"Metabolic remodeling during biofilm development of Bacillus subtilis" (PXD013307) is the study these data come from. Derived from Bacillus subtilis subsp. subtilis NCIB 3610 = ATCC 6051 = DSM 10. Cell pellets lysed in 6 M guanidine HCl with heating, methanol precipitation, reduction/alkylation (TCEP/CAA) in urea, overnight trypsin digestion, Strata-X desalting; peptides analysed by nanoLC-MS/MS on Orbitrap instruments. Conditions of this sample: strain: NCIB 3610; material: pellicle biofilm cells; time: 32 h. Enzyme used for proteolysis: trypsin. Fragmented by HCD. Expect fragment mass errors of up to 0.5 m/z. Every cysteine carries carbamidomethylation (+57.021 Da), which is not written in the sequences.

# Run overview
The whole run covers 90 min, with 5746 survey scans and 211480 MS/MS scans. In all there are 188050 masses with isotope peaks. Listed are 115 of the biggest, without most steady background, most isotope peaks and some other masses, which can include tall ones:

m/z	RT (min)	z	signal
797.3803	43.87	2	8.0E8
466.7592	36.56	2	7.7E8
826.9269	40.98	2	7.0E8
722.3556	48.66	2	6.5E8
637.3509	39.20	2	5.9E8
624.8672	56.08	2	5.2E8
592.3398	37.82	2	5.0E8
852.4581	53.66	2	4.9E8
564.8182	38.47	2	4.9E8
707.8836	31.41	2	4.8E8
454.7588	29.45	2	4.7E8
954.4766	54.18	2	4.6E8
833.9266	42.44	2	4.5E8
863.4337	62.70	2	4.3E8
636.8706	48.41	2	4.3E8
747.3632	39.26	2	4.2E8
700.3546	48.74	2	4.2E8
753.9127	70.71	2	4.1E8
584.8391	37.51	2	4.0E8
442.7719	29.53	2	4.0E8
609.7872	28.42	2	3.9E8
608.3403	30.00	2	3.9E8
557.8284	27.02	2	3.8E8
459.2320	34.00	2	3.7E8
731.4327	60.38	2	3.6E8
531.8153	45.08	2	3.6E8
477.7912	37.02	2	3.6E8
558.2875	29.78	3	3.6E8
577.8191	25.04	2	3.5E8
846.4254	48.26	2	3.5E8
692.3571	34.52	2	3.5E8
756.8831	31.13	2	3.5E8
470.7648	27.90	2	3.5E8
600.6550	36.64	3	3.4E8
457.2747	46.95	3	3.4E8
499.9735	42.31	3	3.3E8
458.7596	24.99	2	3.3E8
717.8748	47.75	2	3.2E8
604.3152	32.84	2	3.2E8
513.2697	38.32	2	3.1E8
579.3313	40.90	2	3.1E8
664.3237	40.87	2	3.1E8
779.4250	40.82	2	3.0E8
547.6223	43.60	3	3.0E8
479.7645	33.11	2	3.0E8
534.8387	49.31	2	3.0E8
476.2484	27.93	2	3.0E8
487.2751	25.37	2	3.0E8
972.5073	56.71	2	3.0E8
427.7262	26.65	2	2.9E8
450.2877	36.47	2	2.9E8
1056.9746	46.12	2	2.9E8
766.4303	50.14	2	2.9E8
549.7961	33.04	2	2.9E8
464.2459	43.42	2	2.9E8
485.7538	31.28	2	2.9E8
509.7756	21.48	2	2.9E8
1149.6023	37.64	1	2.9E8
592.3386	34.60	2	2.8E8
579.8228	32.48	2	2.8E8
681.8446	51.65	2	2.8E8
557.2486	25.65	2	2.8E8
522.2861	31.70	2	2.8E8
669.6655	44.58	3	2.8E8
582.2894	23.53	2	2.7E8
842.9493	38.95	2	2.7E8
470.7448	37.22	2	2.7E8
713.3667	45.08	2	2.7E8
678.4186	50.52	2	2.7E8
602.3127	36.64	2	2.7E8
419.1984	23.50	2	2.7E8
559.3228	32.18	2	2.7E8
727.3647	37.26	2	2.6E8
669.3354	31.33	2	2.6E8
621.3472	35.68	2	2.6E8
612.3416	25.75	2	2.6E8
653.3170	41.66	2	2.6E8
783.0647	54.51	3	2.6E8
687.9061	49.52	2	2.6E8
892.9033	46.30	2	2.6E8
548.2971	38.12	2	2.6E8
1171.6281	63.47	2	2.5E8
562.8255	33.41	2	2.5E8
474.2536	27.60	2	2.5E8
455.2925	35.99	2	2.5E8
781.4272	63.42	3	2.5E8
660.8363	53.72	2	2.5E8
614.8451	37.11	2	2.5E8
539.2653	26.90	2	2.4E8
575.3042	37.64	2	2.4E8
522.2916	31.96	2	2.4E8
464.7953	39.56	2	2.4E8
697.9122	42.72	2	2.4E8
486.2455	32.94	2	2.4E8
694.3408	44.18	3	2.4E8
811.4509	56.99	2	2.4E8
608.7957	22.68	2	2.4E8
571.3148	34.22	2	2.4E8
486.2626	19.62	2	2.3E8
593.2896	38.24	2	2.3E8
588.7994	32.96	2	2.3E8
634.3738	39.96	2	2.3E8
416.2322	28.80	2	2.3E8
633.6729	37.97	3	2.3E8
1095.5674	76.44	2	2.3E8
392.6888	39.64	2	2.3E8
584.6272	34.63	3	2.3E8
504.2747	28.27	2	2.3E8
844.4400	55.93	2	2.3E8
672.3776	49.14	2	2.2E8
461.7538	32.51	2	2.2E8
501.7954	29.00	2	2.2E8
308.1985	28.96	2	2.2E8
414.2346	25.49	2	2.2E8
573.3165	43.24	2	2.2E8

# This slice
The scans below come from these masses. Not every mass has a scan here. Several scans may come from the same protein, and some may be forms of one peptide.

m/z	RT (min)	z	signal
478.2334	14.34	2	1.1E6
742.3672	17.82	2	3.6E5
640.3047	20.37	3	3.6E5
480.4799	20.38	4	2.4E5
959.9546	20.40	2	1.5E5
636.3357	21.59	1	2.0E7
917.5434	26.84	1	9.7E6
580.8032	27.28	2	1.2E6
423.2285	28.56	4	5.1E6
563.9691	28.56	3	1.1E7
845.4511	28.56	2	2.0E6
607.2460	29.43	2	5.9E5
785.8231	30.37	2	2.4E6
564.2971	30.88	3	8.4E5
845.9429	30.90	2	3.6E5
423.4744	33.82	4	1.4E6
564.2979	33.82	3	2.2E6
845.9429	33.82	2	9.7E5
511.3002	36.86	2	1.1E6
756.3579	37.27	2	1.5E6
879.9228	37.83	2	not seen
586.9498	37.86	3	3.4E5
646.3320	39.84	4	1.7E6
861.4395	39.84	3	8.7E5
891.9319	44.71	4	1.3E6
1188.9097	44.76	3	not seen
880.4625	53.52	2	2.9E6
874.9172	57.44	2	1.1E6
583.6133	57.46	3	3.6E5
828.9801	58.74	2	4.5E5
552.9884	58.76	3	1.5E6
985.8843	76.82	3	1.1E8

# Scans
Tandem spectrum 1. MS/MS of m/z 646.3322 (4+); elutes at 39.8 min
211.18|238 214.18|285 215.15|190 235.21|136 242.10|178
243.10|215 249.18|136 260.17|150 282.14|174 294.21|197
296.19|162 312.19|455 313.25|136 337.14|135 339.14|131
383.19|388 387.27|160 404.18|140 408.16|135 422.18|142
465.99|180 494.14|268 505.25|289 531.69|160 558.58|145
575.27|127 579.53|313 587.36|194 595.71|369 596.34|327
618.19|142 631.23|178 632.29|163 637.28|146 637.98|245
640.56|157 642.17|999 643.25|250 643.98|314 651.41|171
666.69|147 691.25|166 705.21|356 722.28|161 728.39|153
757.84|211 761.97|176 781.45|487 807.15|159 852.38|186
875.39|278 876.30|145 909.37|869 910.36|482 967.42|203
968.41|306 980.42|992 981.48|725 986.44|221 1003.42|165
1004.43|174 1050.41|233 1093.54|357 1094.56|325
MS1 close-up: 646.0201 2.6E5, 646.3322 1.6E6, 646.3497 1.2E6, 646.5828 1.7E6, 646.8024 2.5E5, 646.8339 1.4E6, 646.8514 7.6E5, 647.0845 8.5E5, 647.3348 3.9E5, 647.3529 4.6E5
Best candidate: QLAAQHPDSINQYIQGKDEWIK, firm
Source protein: UPF0157 protein YqkA (yqkA, P54564)
Interpreted peaks: 214.18: a2; 242.10: b2; 260.17: y2; 296.19: b3-17; 575.27: y4; 579.53: b11-18(2+); 640.56: y10(2+); 642.17: parent-18(4+); 691.25: y17(3+); 728.39: b7-18; 781.45: y20(3+) or b14-18(2+); 875.39: y7; 876.30: y7+i; 967.42: y16(2+); 986.44: y8-17; 1003.42: y8; 1004.43: b18(2+)

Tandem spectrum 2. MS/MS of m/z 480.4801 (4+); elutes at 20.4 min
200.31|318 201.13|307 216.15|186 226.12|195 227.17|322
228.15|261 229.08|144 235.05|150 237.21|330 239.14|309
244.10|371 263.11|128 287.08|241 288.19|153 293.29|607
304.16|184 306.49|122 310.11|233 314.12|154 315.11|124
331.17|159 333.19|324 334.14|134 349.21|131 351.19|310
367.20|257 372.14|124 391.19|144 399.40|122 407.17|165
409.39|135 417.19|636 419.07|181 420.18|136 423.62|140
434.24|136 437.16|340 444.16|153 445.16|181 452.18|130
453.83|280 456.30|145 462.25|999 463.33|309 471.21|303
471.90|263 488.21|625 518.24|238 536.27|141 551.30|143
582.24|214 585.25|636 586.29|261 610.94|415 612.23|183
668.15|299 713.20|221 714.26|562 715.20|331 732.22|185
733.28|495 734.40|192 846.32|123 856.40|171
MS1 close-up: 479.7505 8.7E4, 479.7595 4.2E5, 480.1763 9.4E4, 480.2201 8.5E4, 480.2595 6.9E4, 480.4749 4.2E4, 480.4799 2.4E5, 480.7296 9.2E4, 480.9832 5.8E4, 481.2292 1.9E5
Best candidate: THHVHMYEQGNPAIER, firm
Source protein: UPF0157 protein YqkA (yqkA, P54564)
Interpreted peaks: 239.14: b2; 287.08: y2-17; 293.29: y5(2+); 304.16: y2; 372.14: b6(2+); 417.19: y3; 453.83: b7(2+); 488.21: y4; 518.24: b8(2+); 582.24: b9(2+) or b15(3+); 585.25: y5; 586.29: y5+i; 610.94: b10(2+); 612.23: b5

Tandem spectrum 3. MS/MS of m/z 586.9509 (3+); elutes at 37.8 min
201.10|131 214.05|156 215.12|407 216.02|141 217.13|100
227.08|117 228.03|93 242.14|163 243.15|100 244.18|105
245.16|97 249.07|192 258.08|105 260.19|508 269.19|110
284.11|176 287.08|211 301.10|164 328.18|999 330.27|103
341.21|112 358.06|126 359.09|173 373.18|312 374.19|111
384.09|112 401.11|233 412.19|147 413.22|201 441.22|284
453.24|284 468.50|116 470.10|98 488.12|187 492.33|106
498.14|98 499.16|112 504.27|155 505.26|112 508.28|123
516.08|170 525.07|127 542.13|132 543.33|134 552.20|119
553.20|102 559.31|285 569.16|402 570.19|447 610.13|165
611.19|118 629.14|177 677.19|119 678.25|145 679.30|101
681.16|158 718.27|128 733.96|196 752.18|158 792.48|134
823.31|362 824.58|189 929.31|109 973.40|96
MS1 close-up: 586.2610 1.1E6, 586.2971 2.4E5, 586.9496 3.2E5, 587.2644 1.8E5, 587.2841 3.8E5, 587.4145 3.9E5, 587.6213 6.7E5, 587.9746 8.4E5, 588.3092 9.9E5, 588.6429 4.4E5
Best candidate: HEQLEADIAAAGSDFGK, good
Source protein: Uncharacterized ABC transporter ATP-binding protein YfmR (yfmR, O06476)
Interpreted peaks: 249.07: b2-18; 412.19: y9(2+) or b7(2+); 468.50: y10(2+) or b8(2+); 504.27: b9(2+); 508.28: b4; 610.13: y6; 681.16: y7; 752.18: y8; 823.31: y9 or b7

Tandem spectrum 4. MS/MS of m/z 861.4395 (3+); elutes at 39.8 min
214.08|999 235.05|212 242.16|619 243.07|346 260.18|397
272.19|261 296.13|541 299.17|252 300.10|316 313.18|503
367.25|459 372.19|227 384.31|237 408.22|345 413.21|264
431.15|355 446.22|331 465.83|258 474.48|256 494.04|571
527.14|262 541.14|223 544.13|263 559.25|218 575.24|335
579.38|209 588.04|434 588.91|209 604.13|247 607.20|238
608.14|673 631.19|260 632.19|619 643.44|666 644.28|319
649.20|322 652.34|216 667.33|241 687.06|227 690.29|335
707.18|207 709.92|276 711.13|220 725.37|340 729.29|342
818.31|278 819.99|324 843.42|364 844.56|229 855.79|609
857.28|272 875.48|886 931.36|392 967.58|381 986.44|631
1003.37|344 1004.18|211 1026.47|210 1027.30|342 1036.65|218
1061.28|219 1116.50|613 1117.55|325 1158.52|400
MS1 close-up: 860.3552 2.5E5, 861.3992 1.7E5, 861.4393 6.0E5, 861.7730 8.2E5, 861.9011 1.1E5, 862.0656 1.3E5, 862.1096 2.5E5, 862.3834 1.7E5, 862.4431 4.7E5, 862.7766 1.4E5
Same neutral mass as scan 1, at another charge and at about the same time. Recurring here: scan 1's b2, y2, y4, y7, y8 and y16(2+).
Best candidate: QLAAQHPDSINQYIQGKDEWIK, firm
Source protein: UPF0157 protein YqkA (yqkA, P54564)
Interpreted peaks: 214.08: a2; 242.16: b2; 260.18: y2; 313.18: b3; 384.31: b4; 431.15: b8(2+); 446.22: y3; 575.24: y4; 579.38: b11-18(2+); 649.20: b6; 652.34: b12(2+); 690.29: y5; 818.31: y6 or y13(2+); 843.42: b8-18; 844.56: b8-18+i; 855.79: parent-18(3+); 875.48: y7; 967.58: y16(2+); 1003.37: y8; 1004.18: y8+i; 1116.50: y9; 1117.55: y9+i

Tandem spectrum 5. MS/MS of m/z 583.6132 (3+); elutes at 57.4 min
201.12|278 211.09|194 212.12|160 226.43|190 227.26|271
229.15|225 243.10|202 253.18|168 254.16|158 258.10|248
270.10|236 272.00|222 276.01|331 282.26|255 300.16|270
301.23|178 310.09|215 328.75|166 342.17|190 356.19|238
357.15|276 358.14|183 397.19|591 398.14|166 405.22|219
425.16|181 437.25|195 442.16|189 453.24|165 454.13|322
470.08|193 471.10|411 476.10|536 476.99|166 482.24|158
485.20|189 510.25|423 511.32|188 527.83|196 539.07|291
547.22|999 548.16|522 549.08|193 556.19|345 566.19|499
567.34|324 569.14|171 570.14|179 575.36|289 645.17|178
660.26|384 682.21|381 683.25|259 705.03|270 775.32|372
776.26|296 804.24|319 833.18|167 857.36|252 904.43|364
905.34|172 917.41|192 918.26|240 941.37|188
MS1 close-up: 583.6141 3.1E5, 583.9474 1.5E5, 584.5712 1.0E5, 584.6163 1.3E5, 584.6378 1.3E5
Best candidate: GDPIADLYEDIAAEEK, firm
Source protein: Protein CotJC (cotJC, Q45538)
Interpreted peaks: 258.10: y2-18; 270.10: b3; 276.01: y2; 405.22: y3; 454.13: b5; 476.10: y4; 476.99: y4+i; 547.22: y5; 569.14: b6; 660.26: y6; 682.21: b7; 775.32: y7; 904.43: y8; 905.34: y8+i

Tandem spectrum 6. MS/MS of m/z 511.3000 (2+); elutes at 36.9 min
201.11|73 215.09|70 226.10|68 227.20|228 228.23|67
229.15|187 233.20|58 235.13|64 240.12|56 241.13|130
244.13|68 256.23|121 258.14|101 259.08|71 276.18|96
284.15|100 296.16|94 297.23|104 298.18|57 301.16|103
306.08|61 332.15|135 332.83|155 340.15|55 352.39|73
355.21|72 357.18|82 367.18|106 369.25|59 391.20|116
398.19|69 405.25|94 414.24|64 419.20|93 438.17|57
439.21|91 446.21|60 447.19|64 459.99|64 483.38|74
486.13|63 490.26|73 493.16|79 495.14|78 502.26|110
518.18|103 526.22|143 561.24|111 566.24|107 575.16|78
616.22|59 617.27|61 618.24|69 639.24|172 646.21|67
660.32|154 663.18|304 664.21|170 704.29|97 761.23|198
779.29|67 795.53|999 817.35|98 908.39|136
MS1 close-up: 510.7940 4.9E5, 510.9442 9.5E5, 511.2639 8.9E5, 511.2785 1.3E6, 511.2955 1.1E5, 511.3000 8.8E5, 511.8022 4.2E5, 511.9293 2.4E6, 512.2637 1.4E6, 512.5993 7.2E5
Best candidate: LIGVISYEK, firm
Source protein: UPF0157 protein YqkA (yqkA, P54564)
Interpreted peaks: 227.20: b2; 256.23: a3; 258.14: y2-18; 276.18: y2; 284.15: b3; 355.21: a4; 398.19: y7(2+); 439.21: y3; 502.26: parent-18(2+); 526.22: y4; 639.24: y5; 795.53: y7; 908.39: y8

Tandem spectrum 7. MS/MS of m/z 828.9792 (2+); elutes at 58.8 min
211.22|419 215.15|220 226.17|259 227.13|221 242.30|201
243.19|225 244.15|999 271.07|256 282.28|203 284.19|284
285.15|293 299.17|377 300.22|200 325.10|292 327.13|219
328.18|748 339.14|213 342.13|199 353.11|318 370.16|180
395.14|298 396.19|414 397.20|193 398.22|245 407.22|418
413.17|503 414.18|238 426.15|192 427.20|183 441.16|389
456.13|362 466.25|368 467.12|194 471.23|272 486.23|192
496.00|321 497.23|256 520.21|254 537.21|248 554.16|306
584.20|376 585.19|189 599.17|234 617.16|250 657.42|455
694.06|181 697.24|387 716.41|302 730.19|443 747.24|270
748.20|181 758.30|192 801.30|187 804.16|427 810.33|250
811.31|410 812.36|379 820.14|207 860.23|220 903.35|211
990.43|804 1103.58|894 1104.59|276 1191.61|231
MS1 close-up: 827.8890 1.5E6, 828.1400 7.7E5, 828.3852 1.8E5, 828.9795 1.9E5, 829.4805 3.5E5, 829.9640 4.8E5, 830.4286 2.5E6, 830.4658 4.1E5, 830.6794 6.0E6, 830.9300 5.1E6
Best candidate: AAQGLLLSVFHLYPK, firm
Source protein: UPF0157 protein YqkA (yqkA, P54564)
Interpreted peaks: 226.17: y2-18; 243.19: a3; 244.15: y2; 271.07: b3; 328.18: b4; 407.22: y3; 441.16: b5; 496.00: y8(2+); 520.21: y4; 537.21: b6-17; 554.16: b6; 657.42: y5; 694.06: y12(2+); 804.16: y6; 820.14: parent-18(2+); 903.35: y7; 990.43: y8; 1103.58: y9; 1104.59: y9+i

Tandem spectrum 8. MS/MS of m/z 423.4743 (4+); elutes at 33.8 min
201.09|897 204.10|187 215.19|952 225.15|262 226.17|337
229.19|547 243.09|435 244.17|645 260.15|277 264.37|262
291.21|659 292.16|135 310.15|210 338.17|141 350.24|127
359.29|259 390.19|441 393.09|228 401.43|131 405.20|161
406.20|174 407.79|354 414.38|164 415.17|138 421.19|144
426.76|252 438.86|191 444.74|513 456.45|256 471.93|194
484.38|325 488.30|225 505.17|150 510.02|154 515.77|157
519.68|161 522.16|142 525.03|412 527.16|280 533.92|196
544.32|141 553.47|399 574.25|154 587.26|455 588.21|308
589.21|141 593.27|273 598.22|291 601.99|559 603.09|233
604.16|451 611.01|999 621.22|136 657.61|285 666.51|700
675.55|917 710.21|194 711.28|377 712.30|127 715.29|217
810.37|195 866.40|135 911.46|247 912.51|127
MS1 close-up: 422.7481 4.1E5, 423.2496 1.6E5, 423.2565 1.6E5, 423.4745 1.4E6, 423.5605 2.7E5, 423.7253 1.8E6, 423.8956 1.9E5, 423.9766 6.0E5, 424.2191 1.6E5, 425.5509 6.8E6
Best candidate: VELEN[Deamidated]GHTVLAHVSGK, good
Source protein: Translation initiation factor IF-1 (infA, P20458)
Interpreted peaks: 201.09: a2; 204.10: y2; 229.19: b2; 291.21: y3; 390.19: y4; 407.79: y12(3+); 456.45: y9(2+); 515.77: b15(3+) or y10-18(2+); 525.03: y10(2+); 527.16: y5; 553.47: y11(2+); 598.22: y6; 611.01: y12(2+); 675.55: y13(2+); 711.28: y7; 712.30: y7+i; 810.37: y8; 911.46: y9; 912.51: y9+i

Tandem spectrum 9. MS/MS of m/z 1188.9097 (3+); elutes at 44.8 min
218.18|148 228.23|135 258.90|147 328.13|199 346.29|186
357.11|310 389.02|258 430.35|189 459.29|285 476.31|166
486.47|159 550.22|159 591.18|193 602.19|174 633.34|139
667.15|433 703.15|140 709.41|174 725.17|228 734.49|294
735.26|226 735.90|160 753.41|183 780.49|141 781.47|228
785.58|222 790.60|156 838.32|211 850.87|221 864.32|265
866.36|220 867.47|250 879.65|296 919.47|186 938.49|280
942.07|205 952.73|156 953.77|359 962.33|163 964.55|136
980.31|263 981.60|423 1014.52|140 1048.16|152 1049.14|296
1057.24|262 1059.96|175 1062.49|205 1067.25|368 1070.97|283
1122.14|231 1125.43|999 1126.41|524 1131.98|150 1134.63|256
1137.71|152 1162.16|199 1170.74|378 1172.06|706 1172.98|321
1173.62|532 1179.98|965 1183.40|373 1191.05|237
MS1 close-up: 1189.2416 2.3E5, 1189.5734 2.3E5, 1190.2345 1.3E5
Best candidate: EAGLGDHYVNHDSALFYHNAAGVPFTASYIQAK at M+1, fair; alternatively EAGLGDHYVN[Deamidated]HDSALFYHNAAGVPFTASYIQAK, speculative
Deamidation and a 13C precursor both add about 1 Da.
Source protein: Protein CotJC (cotJC, Q45538), if the peptide is right
Interpreted peaks (top candidate): 218.18: y2; 328.13: y3-18; 346.29: y3; 459.29: y4; 709.41: y6; 780.49: y7; 790.60: b15(2+); 838.32: y16(2+); 864.32: b16(2+) or y8-17; 919.47: y17(2+); 952.73: b27(3+); 962.33: y26(3+); 981.60: b28(3+); 1070.97: b19(2+); 1122.14: y31(3+); 1125.43: y10; 1126.41: y10+i; 1170.74: b22(2+)

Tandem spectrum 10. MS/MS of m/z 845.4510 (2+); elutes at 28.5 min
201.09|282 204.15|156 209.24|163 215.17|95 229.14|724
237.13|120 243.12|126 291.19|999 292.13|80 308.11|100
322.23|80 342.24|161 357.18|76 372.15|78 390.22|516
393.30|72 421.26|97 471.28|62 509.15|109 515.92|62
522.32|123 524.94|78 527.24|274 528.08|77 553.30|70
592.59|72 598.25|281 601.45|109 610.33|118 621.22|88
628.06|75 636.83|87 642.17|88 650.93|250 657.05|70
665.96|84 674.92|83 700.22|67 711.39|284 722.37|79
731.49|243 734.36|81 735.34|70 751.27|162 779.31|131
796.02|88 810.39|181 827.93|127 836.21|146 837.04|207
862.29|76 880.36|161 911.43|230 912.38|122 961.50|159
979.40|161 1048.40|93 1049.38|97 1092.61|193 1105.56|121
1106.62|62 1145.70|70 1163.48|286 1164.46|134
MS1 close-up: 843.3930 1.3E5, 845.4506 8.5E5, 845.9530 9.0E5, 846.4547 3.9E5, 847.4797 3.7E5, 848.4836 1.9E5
Against scan 8, this peptide measures about 0.98 Da lighter. Recurring here: that scan's y4, y5, y6, y7, y8, y9, y10(2+) and y11(2+).
Best candidate: VELENGHTVLAHVSGK, firm
Source protein: Translation initiation factor IF-1 (infA, P20458)
Interpreted peaks: 201.09: a2; 204.15: y2; 229.14: b2; 291.19: y3; 342.24: b3; 372.15: y4-18; 390.22: y4; 471.28: b4; 509.15: y5-18; 515.92: y10-18(2+); 524.94: y10(2+); 527.24: y5; 528.08: y5+i; 553.30: y11(2+); 598.25: y6; 610.33: y12(2+); 642.17: b6; 674.92: y13(2+); 711.39: y7; 722.37: y14-18(2+); 731.49: y14(2+); 751.27: a7; 779.31: b7; 796.02: y15(2+); 810.39: y8; 836.21: parent-18(2+); 862.29: b8-18; 880.36: b8; 911.43: y9; 912.38: y9+i; 961.50: b9-18; 979.40: b9; 1048.40: y10; 1092.61: b10; 1105.56: y11; 1106.62: y11+i; 1145.70: b11-18; 1163.48: b11; 1164.46: b11+i

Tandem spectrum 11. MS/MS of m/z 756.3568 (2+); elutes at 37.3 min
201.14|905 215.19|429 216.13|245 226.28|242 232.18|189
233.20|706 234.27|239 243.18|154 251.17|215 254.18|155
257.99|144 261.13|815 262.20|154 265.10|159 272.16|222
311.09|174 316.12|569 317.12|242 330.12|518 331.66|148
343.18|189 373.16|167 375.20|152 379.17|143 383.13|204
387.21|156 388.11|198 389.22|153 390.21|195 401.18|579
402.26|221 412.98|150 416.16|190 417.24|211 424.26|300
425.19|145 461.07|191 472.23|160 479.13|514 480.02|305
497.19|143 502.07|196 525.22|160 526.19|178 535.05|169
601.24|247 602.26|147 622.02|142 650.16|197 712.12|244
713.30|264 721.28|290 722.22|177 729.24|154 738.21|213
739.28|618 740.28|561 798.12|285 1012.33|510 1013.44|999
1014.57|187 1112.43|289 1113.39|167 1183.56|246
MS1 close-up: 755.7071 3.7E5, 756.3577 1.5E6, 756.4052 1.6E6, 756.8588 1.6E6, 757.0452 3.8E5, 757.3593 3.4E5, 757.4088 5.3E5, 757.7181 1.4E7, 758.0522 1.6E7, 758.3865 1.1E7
Best candidate: SIEAVSQFDEQMK, firm
Source protein: UPF0157 protein YqkA (yqkA, P54564)
Interpreted peaks: 201.14: b2; 330.12: b3; 373.16: a4; 383.13: b4-18; 388.11: y3-18; 401.18: b4; 402.26: b4+i; 472.23: a5; 535.05: y4; 650.16: y5; 1012.33: y8

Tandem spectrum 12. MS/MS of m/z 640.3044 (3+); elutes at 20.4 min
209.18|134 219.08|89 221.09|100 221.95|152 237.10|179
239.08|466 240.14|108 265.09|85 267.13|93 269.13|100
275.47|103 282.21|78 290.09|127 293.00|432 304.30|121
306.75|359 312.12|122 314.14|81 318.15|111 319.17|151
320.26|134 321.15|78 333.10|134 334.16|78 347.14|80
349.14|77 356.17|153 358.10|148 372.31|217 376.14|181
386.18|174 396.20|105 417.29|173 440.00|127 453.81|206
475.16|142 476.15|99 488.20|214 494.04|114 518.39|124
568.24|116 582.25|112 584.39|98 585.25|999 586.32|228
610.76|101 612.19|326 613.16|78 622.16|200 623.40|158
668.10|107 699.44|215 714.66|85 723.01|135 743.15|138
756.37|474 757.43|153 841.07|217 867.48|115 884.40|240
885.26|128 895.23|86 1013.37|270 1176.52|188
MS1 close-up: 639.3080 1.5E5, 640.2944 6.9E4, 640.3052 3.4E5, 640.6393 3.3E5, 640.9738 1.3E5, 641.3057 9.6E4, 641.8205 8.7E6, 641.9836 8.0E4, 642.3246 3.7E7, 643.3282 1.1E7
Same neutral mass as scan 2, at another charge and at about the same time. Recurring here: that scan's b6(2+), b7(2+), b8(2+), b10(2+), y3, y4, y5 and y5(2+).
Best candidate: THHVHMYEQGNPAIER, firm
Source protein: UPF0157 protein YqkA (yqkA, P54564)
Interpreted peaks: 209.18: y3(2+); 221.09: b2-18; 239.08: b2; 293.00: y5(2+); 306.75: b5(2+); 358.10: b3-18; 372.31: b6(2+); 376.14: b3; 417.29: y3; 453.81: b7(2+); 475.16: b4; 488.20: y4; 518.39: b8(2+); 568.24: y5-17; 582.25: b9(2+) or b15(3+); 585.25: y5; 586.32: y5+i; 610.76: b10(2+); 612.19: b5; 613.16: b5+i; 699.44: y6; 723.01: y12(2+); 756.37: y7; 757.43: y7+i; 841.07: y14(2+); 884.40: y8; 885.26: y8+i; 1013.37: y9; 1176.52: y10

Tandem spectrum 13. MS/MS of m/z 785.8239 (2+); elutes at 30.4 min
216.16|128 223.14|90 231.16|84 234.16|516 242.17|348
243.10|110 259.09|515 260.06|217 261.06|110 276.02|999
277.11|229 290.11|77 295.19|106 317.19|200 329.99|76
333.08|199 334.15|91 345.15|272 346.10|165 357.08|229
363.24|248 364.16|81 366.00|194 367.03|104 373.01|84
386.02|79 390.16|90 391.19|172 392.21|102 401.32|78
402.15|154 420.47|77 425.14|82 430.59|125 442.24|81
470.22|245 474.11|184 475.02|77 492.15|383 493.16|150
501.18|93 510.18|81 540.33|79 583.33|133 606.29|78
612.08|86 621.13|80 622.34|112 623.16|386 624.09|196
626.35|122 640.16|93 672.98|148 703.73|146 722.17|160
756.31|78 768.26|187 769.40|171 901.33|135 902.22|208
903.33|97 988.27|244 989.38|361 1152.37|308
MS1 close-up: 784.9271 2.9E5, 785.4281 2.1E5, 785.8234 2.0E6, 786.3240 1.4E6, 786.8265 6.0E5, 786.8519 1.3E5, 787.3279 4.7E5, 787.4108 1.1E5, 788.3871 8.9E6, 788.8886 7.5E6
Best candidate: FQGSYSDYMEESK, firm
Source protein: Uncharacterized ABC transporter ATP-binding protein YfmR (yfmR, O06476)
Interpreted peaks: 216.16: y2-18; 234.16: y2; 259.09: b2-17; 276.02: b2; 333.08: b3; 345.15: y3-18; 363.24: y3; 364.16: y3+i; 402.15: b4-18; 474.11: y4-18; 475.02: y4-18+i; 492.15: y4; 493.16: y4+i; 583.33: b5; 606.29: y5-17; 623.16: y5; 624.09: y5+i; 768.26: b7-17 or y6-18; 901.33: y7; 988.27: y8

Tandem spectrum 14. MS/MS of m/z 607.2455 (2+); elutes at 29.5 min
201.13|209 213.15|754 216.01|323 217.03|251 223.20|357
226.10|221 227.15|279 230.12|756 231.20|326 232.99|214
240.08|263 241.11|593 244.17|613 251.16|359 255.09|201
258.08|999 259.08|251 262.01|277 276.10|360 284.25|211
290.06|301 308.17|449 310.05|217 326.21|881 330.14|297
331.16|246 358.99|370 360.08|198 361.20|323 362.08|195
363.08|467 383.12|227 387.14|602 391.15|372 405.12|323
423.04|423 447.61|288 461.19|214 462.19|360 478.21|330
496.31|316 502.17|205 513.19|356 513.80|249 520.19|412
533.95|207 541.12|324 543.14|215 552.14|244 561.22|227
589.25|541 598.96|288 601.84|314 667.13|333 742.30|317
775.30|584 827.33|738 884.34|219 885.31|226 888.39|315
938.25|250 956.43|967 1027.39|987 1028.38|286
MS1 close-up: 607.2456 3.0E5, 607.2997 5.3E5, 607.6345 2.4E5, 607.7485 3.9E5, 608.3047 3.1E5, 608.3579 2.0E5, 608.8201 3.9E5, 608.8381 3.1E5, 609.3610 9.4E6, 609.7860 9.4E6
Best candidate: WAECFDEEK, firm
Source protein: UPF0157 protein YqkA (yqkA, P54564)
Interpreted peaks: 230.12: a2; 240.08: b2-18; 258.08: b2; 276.10: y2; 387.14: b3; 405.12: y3; 502.17: y4-18; 520.19: y4; 667.13: y5; 827.33: y6; 938.25: b7; 956.43: y7; 1027.39: y8; 1028.38: y8+i

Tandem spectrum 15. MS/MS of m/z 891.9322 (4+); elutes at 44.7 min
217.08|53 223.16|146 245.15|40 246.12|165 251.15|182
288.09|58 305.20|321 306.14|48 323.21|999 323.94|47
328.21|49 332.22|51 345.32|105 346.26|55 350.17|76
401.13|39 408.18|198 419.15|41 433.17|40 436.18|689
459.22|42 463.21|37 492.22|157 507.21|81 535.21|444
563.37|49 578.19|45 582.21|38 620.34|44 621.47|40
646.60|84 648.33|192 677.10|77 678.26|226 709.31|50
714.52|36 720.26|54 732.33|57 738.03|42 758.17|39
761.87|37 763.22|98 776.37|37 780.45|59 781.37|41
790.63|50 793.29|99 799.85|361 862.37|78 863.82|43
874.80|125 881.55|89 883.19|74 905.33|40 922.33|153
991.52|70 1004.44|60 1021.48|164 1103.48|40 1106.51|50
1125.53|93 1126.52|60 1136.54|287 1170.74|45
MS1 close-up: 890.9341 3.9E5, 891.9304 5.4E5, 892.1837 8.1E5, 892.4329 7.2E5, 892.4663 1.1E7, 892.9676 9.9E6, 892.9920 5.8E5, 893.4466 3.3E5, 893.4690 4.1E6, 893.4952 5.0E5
Best candidate: EAGLGDHYVNHDSALFYHNAAGVPFTASYIQAK at M+1, good
Source protein: Protein CotJC (cotJC, Q45538)
Interpreted peaks: 328.21: y3-18; 459.22: y4; 563.37: y10(2+); 709.31: y6; 780.45: y7; 863.82: b16(2+); 874.80: y24(3+); 881.55: y8; 1106.51: b20(2+); 1125.53: y10; 1126.52: y10+i; 1170.74: b22(2+)

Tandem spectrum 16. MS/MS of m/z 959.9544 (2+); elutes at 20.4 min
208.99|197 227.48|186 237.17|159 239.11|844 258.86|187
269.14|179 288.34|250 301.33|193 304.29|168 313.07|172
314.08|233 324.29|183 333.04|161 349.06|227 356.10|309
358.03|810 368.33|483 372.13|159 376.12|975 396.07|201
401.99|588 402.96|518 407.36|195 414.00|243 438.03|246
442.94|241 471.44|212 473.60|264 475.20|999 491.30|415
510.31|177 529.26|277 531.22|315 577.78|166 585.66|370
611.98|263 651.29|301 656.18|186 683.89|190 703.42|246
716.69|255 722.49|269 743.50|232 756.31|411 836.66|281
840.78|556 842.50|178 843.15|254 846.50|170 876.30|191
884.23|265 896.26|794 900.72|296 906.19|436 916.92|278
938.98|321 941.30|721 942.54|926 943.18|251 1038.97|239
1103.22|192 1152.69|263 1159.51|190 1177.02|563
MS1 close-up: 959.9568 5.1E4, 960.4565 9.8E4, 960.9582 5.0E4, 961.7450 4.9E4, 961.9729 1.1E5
The same neutral mass as scan 12, at another charge and at about the same time. Recurring here: scan 12's b2, b3, b4, y7, y8 and y14(2+).
Best candidate: THHVHMYEQGNPAIER, firm
Source protein: UPF0157 protein YqkA (yqkA, P54564)
Interpreted peaks: 239.11: b2; 304.29: y2; 358.03: b3-18; 376.12: b3; 442.94: y8(2+); 475.20: b4; 756.31: y7; 840.78: y14(2+); 884.23: y8; 906.19: b7; 1159.51: y10-17

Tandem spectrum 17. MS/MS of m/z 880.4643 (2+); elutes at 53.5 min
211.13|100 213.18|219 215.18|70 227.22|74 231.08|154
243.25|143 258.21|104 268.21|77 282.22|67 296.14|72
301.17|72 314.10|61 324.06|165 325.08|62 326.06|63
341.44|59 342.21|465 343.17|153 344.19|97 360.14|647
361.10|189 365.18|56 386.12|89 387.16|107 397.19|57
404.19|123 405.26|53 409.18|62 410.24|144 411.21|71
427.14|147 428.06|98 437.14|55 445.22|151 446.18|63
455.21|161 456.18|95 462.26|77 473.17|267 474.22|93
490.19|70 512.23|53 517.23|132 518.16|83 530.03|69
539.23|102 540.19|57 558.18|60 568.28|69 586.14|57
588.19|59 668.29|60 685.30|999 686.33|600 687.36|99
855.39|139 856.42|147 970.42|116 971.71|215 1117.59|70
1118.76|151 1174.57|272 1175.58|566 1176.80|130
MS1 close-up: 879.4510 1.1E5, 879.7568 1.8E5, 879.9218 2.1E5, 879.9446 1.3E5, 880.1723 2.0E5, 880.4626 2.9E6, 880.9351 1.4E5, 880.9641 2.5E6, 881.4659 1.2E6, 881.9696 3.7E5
Best candidate: ETEIIGFDGIPALQEK, firm
Source protein: UPF0157 protein YqkA (yqkA, P54564)
Interpreted peaks: 213.18: b2-18; 231.08: b2; 342.21: b3-18; 360.14: b3; 361.10: b3+i; 386.12: y3-18; 387.16: y3-17; 404.19: y3; 445.22: a4; 455.21: b4-18; 473.17: b4; 474.22: b4+i; 517.23: y4; 558.18: a5; 568.28: b5-18; 586.14: b5; 588.19: y5; 668.29: y6-17; 685.30: y6; 855.39: y8; 970.42: y9; 1117.59: y10; 1174.57: y11

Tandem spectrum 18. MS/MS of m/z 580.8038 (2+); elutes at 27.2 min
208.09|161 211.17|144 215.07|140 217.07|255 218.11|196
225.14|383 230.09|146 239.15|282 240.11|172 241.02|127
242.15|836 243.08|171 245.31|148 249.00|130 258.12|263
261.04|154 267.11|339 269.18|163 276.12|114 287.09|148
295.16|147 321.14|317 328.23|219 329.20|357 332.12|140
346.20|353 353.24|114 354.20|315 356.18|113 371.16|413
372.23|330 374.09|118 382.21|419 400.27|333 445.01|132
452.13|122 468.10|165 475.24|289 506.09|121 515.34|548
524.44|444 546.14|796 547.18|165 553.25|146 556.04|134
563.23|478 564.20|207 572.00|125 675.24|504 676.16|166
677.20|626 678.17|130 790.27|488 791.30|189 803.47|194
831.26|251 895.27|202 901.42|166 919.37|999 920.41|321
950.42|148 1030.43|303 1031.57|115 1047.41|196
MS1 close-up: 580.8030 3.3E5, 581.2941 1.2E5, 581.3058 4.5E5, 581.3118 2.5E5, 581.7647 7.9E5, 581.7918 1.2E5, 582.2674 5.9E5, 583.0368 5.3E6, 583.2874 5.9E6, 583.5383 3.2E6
Best candidate: IQELMAEQAK, firm
Source protein: Uncharacterized ABC transporter ATP-binding protein YfmR (yfmR, O06476)
Interpreted peaks: 218.11: y2; 225.14: b2-17; 242.15: b2; 328.23: y3-18; 346.20: y3; 354.20: b3-17; 371.16: b3; 475.24: y4; 524.44: y9(2+); 546.14: y5; 547.18: y5+i; 572.00: parent-18(2+); 677.20: y6; 678.17: y6+i; 790.27: y7; 791.30: y7+i; 901.42: y8-18; 919.37: y8; 920.41: y8+i; 1047.41: y9

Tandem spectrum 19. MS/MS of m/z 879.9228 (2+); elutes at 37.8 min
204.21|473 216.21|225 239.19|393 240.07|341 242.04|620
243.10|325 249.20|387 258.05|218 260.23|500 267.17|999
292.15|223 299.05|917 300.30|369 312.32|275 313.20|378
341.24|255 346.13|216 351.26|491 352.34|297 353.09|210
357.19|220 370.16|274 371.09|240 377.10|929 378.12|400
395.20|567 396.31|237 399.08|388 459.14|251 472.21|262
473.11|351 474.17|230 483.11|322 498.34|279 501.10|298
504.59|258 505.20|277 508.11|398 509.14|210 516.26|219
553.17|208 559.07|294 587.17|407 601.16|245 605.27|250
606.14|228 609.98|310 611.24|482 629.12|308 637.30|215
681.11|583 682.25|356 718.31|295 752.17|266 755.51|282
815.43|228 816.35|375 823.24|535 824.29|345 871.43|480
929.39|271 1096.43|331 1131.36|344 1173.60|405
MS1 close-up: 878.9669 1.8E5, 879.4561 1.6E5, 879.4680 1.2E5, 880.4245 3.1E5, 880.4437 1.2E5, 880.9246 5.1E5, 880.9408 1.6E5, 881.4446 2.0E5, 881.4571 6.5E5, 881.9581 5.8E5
Same neutral mass as scan 3, in a different charge state and at about the same time. Recurring here: that scan's b4, y7 and y8.
Best candidate: HEQLEADIAAAGSDFGK, firm
Source protein: Uncharacterized ABC transporter ATP-binding protein YfmR (yfmR, O06476)
Interpreted peaks: 204.21: y2; 239.19: a2; 267.17: b2; 351.26: y3; 377.10: b3-18 or y8(2+); 395.20: b3; 508.11: b4; 553.17: y5; 637.30: b5; 681.11: y7; 752.17: y8; 823.24: y9 or b7

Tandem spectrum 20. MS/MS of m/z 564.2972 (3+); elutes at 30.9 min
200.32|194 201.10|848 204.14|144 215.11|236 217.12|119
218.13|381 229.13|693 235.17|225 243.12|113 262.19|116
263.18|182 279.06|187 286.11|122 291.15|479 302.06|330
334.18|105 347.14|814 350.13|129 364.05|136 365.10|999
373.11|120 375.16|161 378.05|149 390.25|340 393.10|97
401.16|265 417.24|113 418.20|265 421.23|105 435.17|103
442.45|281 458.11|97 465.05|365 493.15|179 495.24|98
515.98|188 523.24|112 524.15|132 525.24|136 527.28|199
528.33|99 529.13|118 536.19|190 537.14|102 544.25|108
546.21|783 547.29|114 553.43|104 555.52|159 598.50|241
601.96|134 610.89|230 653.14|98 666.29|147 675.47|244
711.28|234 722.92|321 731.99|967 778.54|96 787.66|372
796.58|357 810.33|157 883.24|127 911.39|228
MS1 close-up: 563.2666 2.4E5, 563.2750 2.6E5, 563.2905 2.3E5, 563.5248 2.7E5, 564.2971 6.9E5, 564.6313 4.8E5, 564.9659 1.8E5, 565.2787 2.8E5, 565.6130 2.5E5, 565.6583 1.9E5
Same neutral mass as scan 8, at another charge, but 3 min earlier. Recurring here: that scan's y2, y3, y4, y5, y7, y11(2+), y12(2+) and y13(2+).
Best candidate: VELEN[Deamidated]GHTVLAHVSGK, good
Source protein: Translation initiation factor IF-1 (infA, P20458)
Interpreted peaks: 201.10: a2; 204.14: y2; 229.13: b2; 291.15: y3; 390.25: y4; 527.28: y5; 553.43: y11(2+); 610.89: y12(2+); 675.47: y13(2+); 711.28: y7; 731.99: y14(2+); 796.58: y15(2+)

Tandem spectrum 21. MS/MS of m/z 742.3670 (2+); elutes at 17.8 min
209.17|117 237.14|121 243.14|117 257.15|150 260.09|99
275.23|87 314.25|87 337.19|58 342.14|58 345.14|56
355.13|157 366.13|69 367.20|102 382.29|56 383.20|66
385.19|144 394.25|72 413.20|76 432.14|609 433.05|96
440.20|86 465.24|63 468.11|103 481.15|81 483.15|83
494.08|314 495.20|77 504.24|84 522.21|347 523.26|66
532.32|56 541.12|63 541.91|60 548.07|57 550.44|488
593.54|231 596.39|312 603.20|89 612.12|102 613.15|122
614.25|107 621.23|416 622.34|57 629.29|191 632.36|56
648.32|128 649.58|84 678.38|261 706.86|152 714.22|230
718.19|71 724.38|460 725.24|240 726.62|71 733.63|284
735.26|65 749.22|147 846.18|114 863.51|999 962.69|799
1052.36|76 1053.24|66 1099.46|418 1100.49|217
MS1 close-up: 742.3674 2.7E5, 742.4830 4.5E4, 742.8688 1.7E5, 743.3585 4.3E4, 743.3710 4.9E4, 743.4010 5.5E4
Best candidate: unassigned

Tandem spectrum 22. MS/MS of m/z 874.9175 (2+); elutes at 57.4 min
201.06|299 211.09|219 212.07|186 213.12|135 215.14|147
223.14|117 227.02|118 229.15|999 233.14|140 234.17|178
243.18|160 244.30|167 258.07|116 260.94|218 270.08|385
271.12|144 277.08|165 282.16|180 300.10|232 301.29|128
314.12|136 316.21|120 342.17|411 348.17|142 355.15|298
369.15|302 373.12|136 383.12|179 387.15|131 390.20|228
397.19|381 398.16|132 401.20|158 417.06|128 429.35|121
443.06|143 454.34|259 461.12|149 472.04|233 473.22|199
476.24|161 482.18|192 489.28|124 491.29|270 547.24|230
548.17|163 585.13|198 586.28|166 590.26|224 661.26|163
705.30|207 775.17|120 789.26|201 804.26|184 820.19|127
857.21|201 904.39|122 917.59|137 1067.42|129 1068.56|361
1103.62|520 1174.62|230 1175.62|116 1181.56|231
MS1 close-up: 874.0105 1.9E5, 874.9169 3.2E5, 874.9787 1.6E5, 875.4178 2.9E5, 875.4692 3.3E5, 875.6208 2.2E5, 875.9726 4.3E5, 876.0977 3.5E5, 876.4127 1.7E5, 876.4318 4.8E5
The same neutral mass as scan 5, in a different charge state and at about the same time. Recurring here: scan 5's b3, b5, y4, y5, y7 and y8.
Best candidate: GDPIADLYEDIAAEEK, good
Source protein: Protein CotJC (cotJC, Q45538)
Interpreted peaks: 258.07: y2-18; 270.08: b3; 355.15: a4; 383.12: b4; 387.15: y3-18; 454.34: b5; 476.24: y4; 547.24: y5; 775.17: y7; 904.39: y8; 1067.42: y9

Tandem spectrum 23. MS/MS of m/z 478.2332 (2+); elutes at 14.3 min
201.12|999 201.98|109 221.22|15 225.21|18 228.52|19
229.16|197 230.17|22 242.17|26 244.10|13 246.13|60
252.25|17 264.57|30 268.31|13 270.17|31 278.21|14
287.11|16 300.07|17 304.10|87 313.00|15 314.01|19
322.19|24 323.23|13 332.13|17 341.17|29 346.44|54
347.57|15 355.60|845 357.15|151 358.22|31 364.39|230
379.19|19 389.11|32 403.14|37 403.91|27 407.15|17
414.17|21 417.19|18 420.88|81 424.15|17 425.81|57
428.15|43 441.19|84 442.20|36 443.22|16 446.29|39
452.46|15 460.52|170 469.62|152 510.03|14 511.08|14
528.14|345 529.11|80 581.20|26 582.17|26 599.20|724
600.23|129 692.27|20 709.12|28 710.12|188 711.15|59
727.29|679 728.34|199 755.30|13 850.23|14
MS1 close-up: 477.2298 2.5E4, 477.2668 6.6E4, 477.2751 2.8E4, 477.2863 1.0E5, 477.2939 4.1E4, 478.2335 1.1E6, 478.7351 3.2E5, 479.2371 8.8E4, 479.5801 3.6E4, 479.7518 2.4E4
Best candidate: DIQASHER, firm
Source protein: UPF0157 protein YqkA (yqkA, P54564)
Interpreted peaks: 201.12: a2; 229.16: b2; 264.57: y4(2+); 304.10: y2; 357.15: b3; 358.22: b3+i; 364.39: y6(2+); 420.88: y7(2+); 428.15: b4; 441.19: y3; 528.14: y4; 529.11: y4+i; 581.20: y5-18; 582.17: y5-17; 599.20: y5; 600.23: y5+i; 727.29: y6; 728.34: y6+i

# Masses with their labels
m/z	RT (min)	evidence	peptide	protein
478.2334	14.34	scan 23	DIQASHER	yqkA
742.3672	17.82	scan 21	unknown	-
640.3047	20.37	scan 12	THHVHMYEQGNPAIER	yqkA
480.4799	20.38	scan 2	THHVHMYEQGNPAIER	yqkA
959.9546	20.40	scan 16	THHVHMYEQGNPAIER	yqkA
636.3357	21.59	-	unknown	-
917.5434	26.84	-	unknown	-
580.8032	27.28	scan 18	IQELMAEQAK	yfmR
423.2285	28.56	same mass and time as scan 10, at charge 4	VELENGHTVLAHVSGK	infA
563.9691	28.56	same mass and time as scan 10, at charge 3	VELENGHTVLAHVSGK	infA
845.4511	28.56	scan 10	VELENGHTVLAHVSGK	infA
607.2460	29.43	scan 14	WAECFDEEK	yqkA
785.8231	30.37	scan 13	FQGSYSDYMEESK	yfmR
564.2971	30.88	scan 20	VELEN[Deamidated]GHTVLAHVSGK	infA
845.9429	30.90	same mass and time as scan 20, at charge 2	VELEN[Deamidated]GHTVLAHVSGK	infA
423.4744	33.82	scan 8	VELEN[Deamidated]GHTVLAHVSGK	infA
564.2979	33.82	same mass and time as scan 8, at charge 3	VELEN[Deamidated]GHTVLAHVSGK	infA
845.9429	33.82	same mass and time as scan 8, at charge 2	VELEN[Deamidated]GHTVLAHVSGK	infA
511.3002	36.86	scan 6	LIGVISYEK	yqkA
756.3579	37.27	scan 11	SIEAVSQFDEQMK	yqkA
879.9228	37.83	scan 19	HEQLEADIAAAGSDFGK	yfmR
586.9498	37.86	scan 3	HEQLEADIAAAGSDFGK	yfmR
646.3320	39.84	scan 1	QLAAQHPDSINQYIQGKDEWIK	yqkA
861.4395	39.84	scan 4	QLAAQHPDSINQYIQGKDEWIK	yqkA
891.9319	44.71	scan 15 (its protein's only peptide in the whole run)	EAGLGDHYVNHDSALFYHNAAGVPFTASYIQAK at M+1	cotJC (rests on one peptide)
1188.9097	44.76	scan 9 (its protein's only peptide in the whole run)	EAGLGDHYVNHDSALFYHNAAGVPFTASYIQAK at M+1 (uncertain)	cotJC, if the peptide is right (rests on one peptide)
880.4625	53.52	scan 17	ETEIIGFDGIPALQEK	yqkA
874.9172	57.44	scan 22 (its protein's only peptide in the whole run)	GDPIADLYEDIAAEEK	cotJC (rests on one peptide)
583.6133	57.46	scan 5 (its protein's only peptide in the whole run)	GDPIADLYEDIAAEEK	cotJC (rests on one peptide)
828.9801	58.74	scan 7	AAQGLLLSVFHLYPK	yqkA
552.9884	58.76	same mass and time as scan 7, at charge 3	AAQGLLLSVFHLYPK	yqkA
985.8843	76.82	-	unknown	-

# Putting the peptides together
- Scans 1, 2, 4, 6, 7, 11, 12, 14, 16, 17 and 23: 8 peptides of UPF0157 protein YqkA (yqkA, P54564). These scans cover residues 27-42, 45-52, 62-70, 137-151, 163-171, 210-222, 248-263 and 287-308 of its 343 residues.
- Scans 3, 13, 18 and 19: 3 peptides of Uncharacterized ABC transporter ATP-binding protein YfmR (yfmR, O06476). These scans cover residues 519-531 and 579-605 of its 629 residues.
- Scans 5, 15 and 22: 2 peptides of Protein CotJC (cotJC, Q45538). These scans cover residues 89-137 of its 189 residues. Scan 9 may belong here too.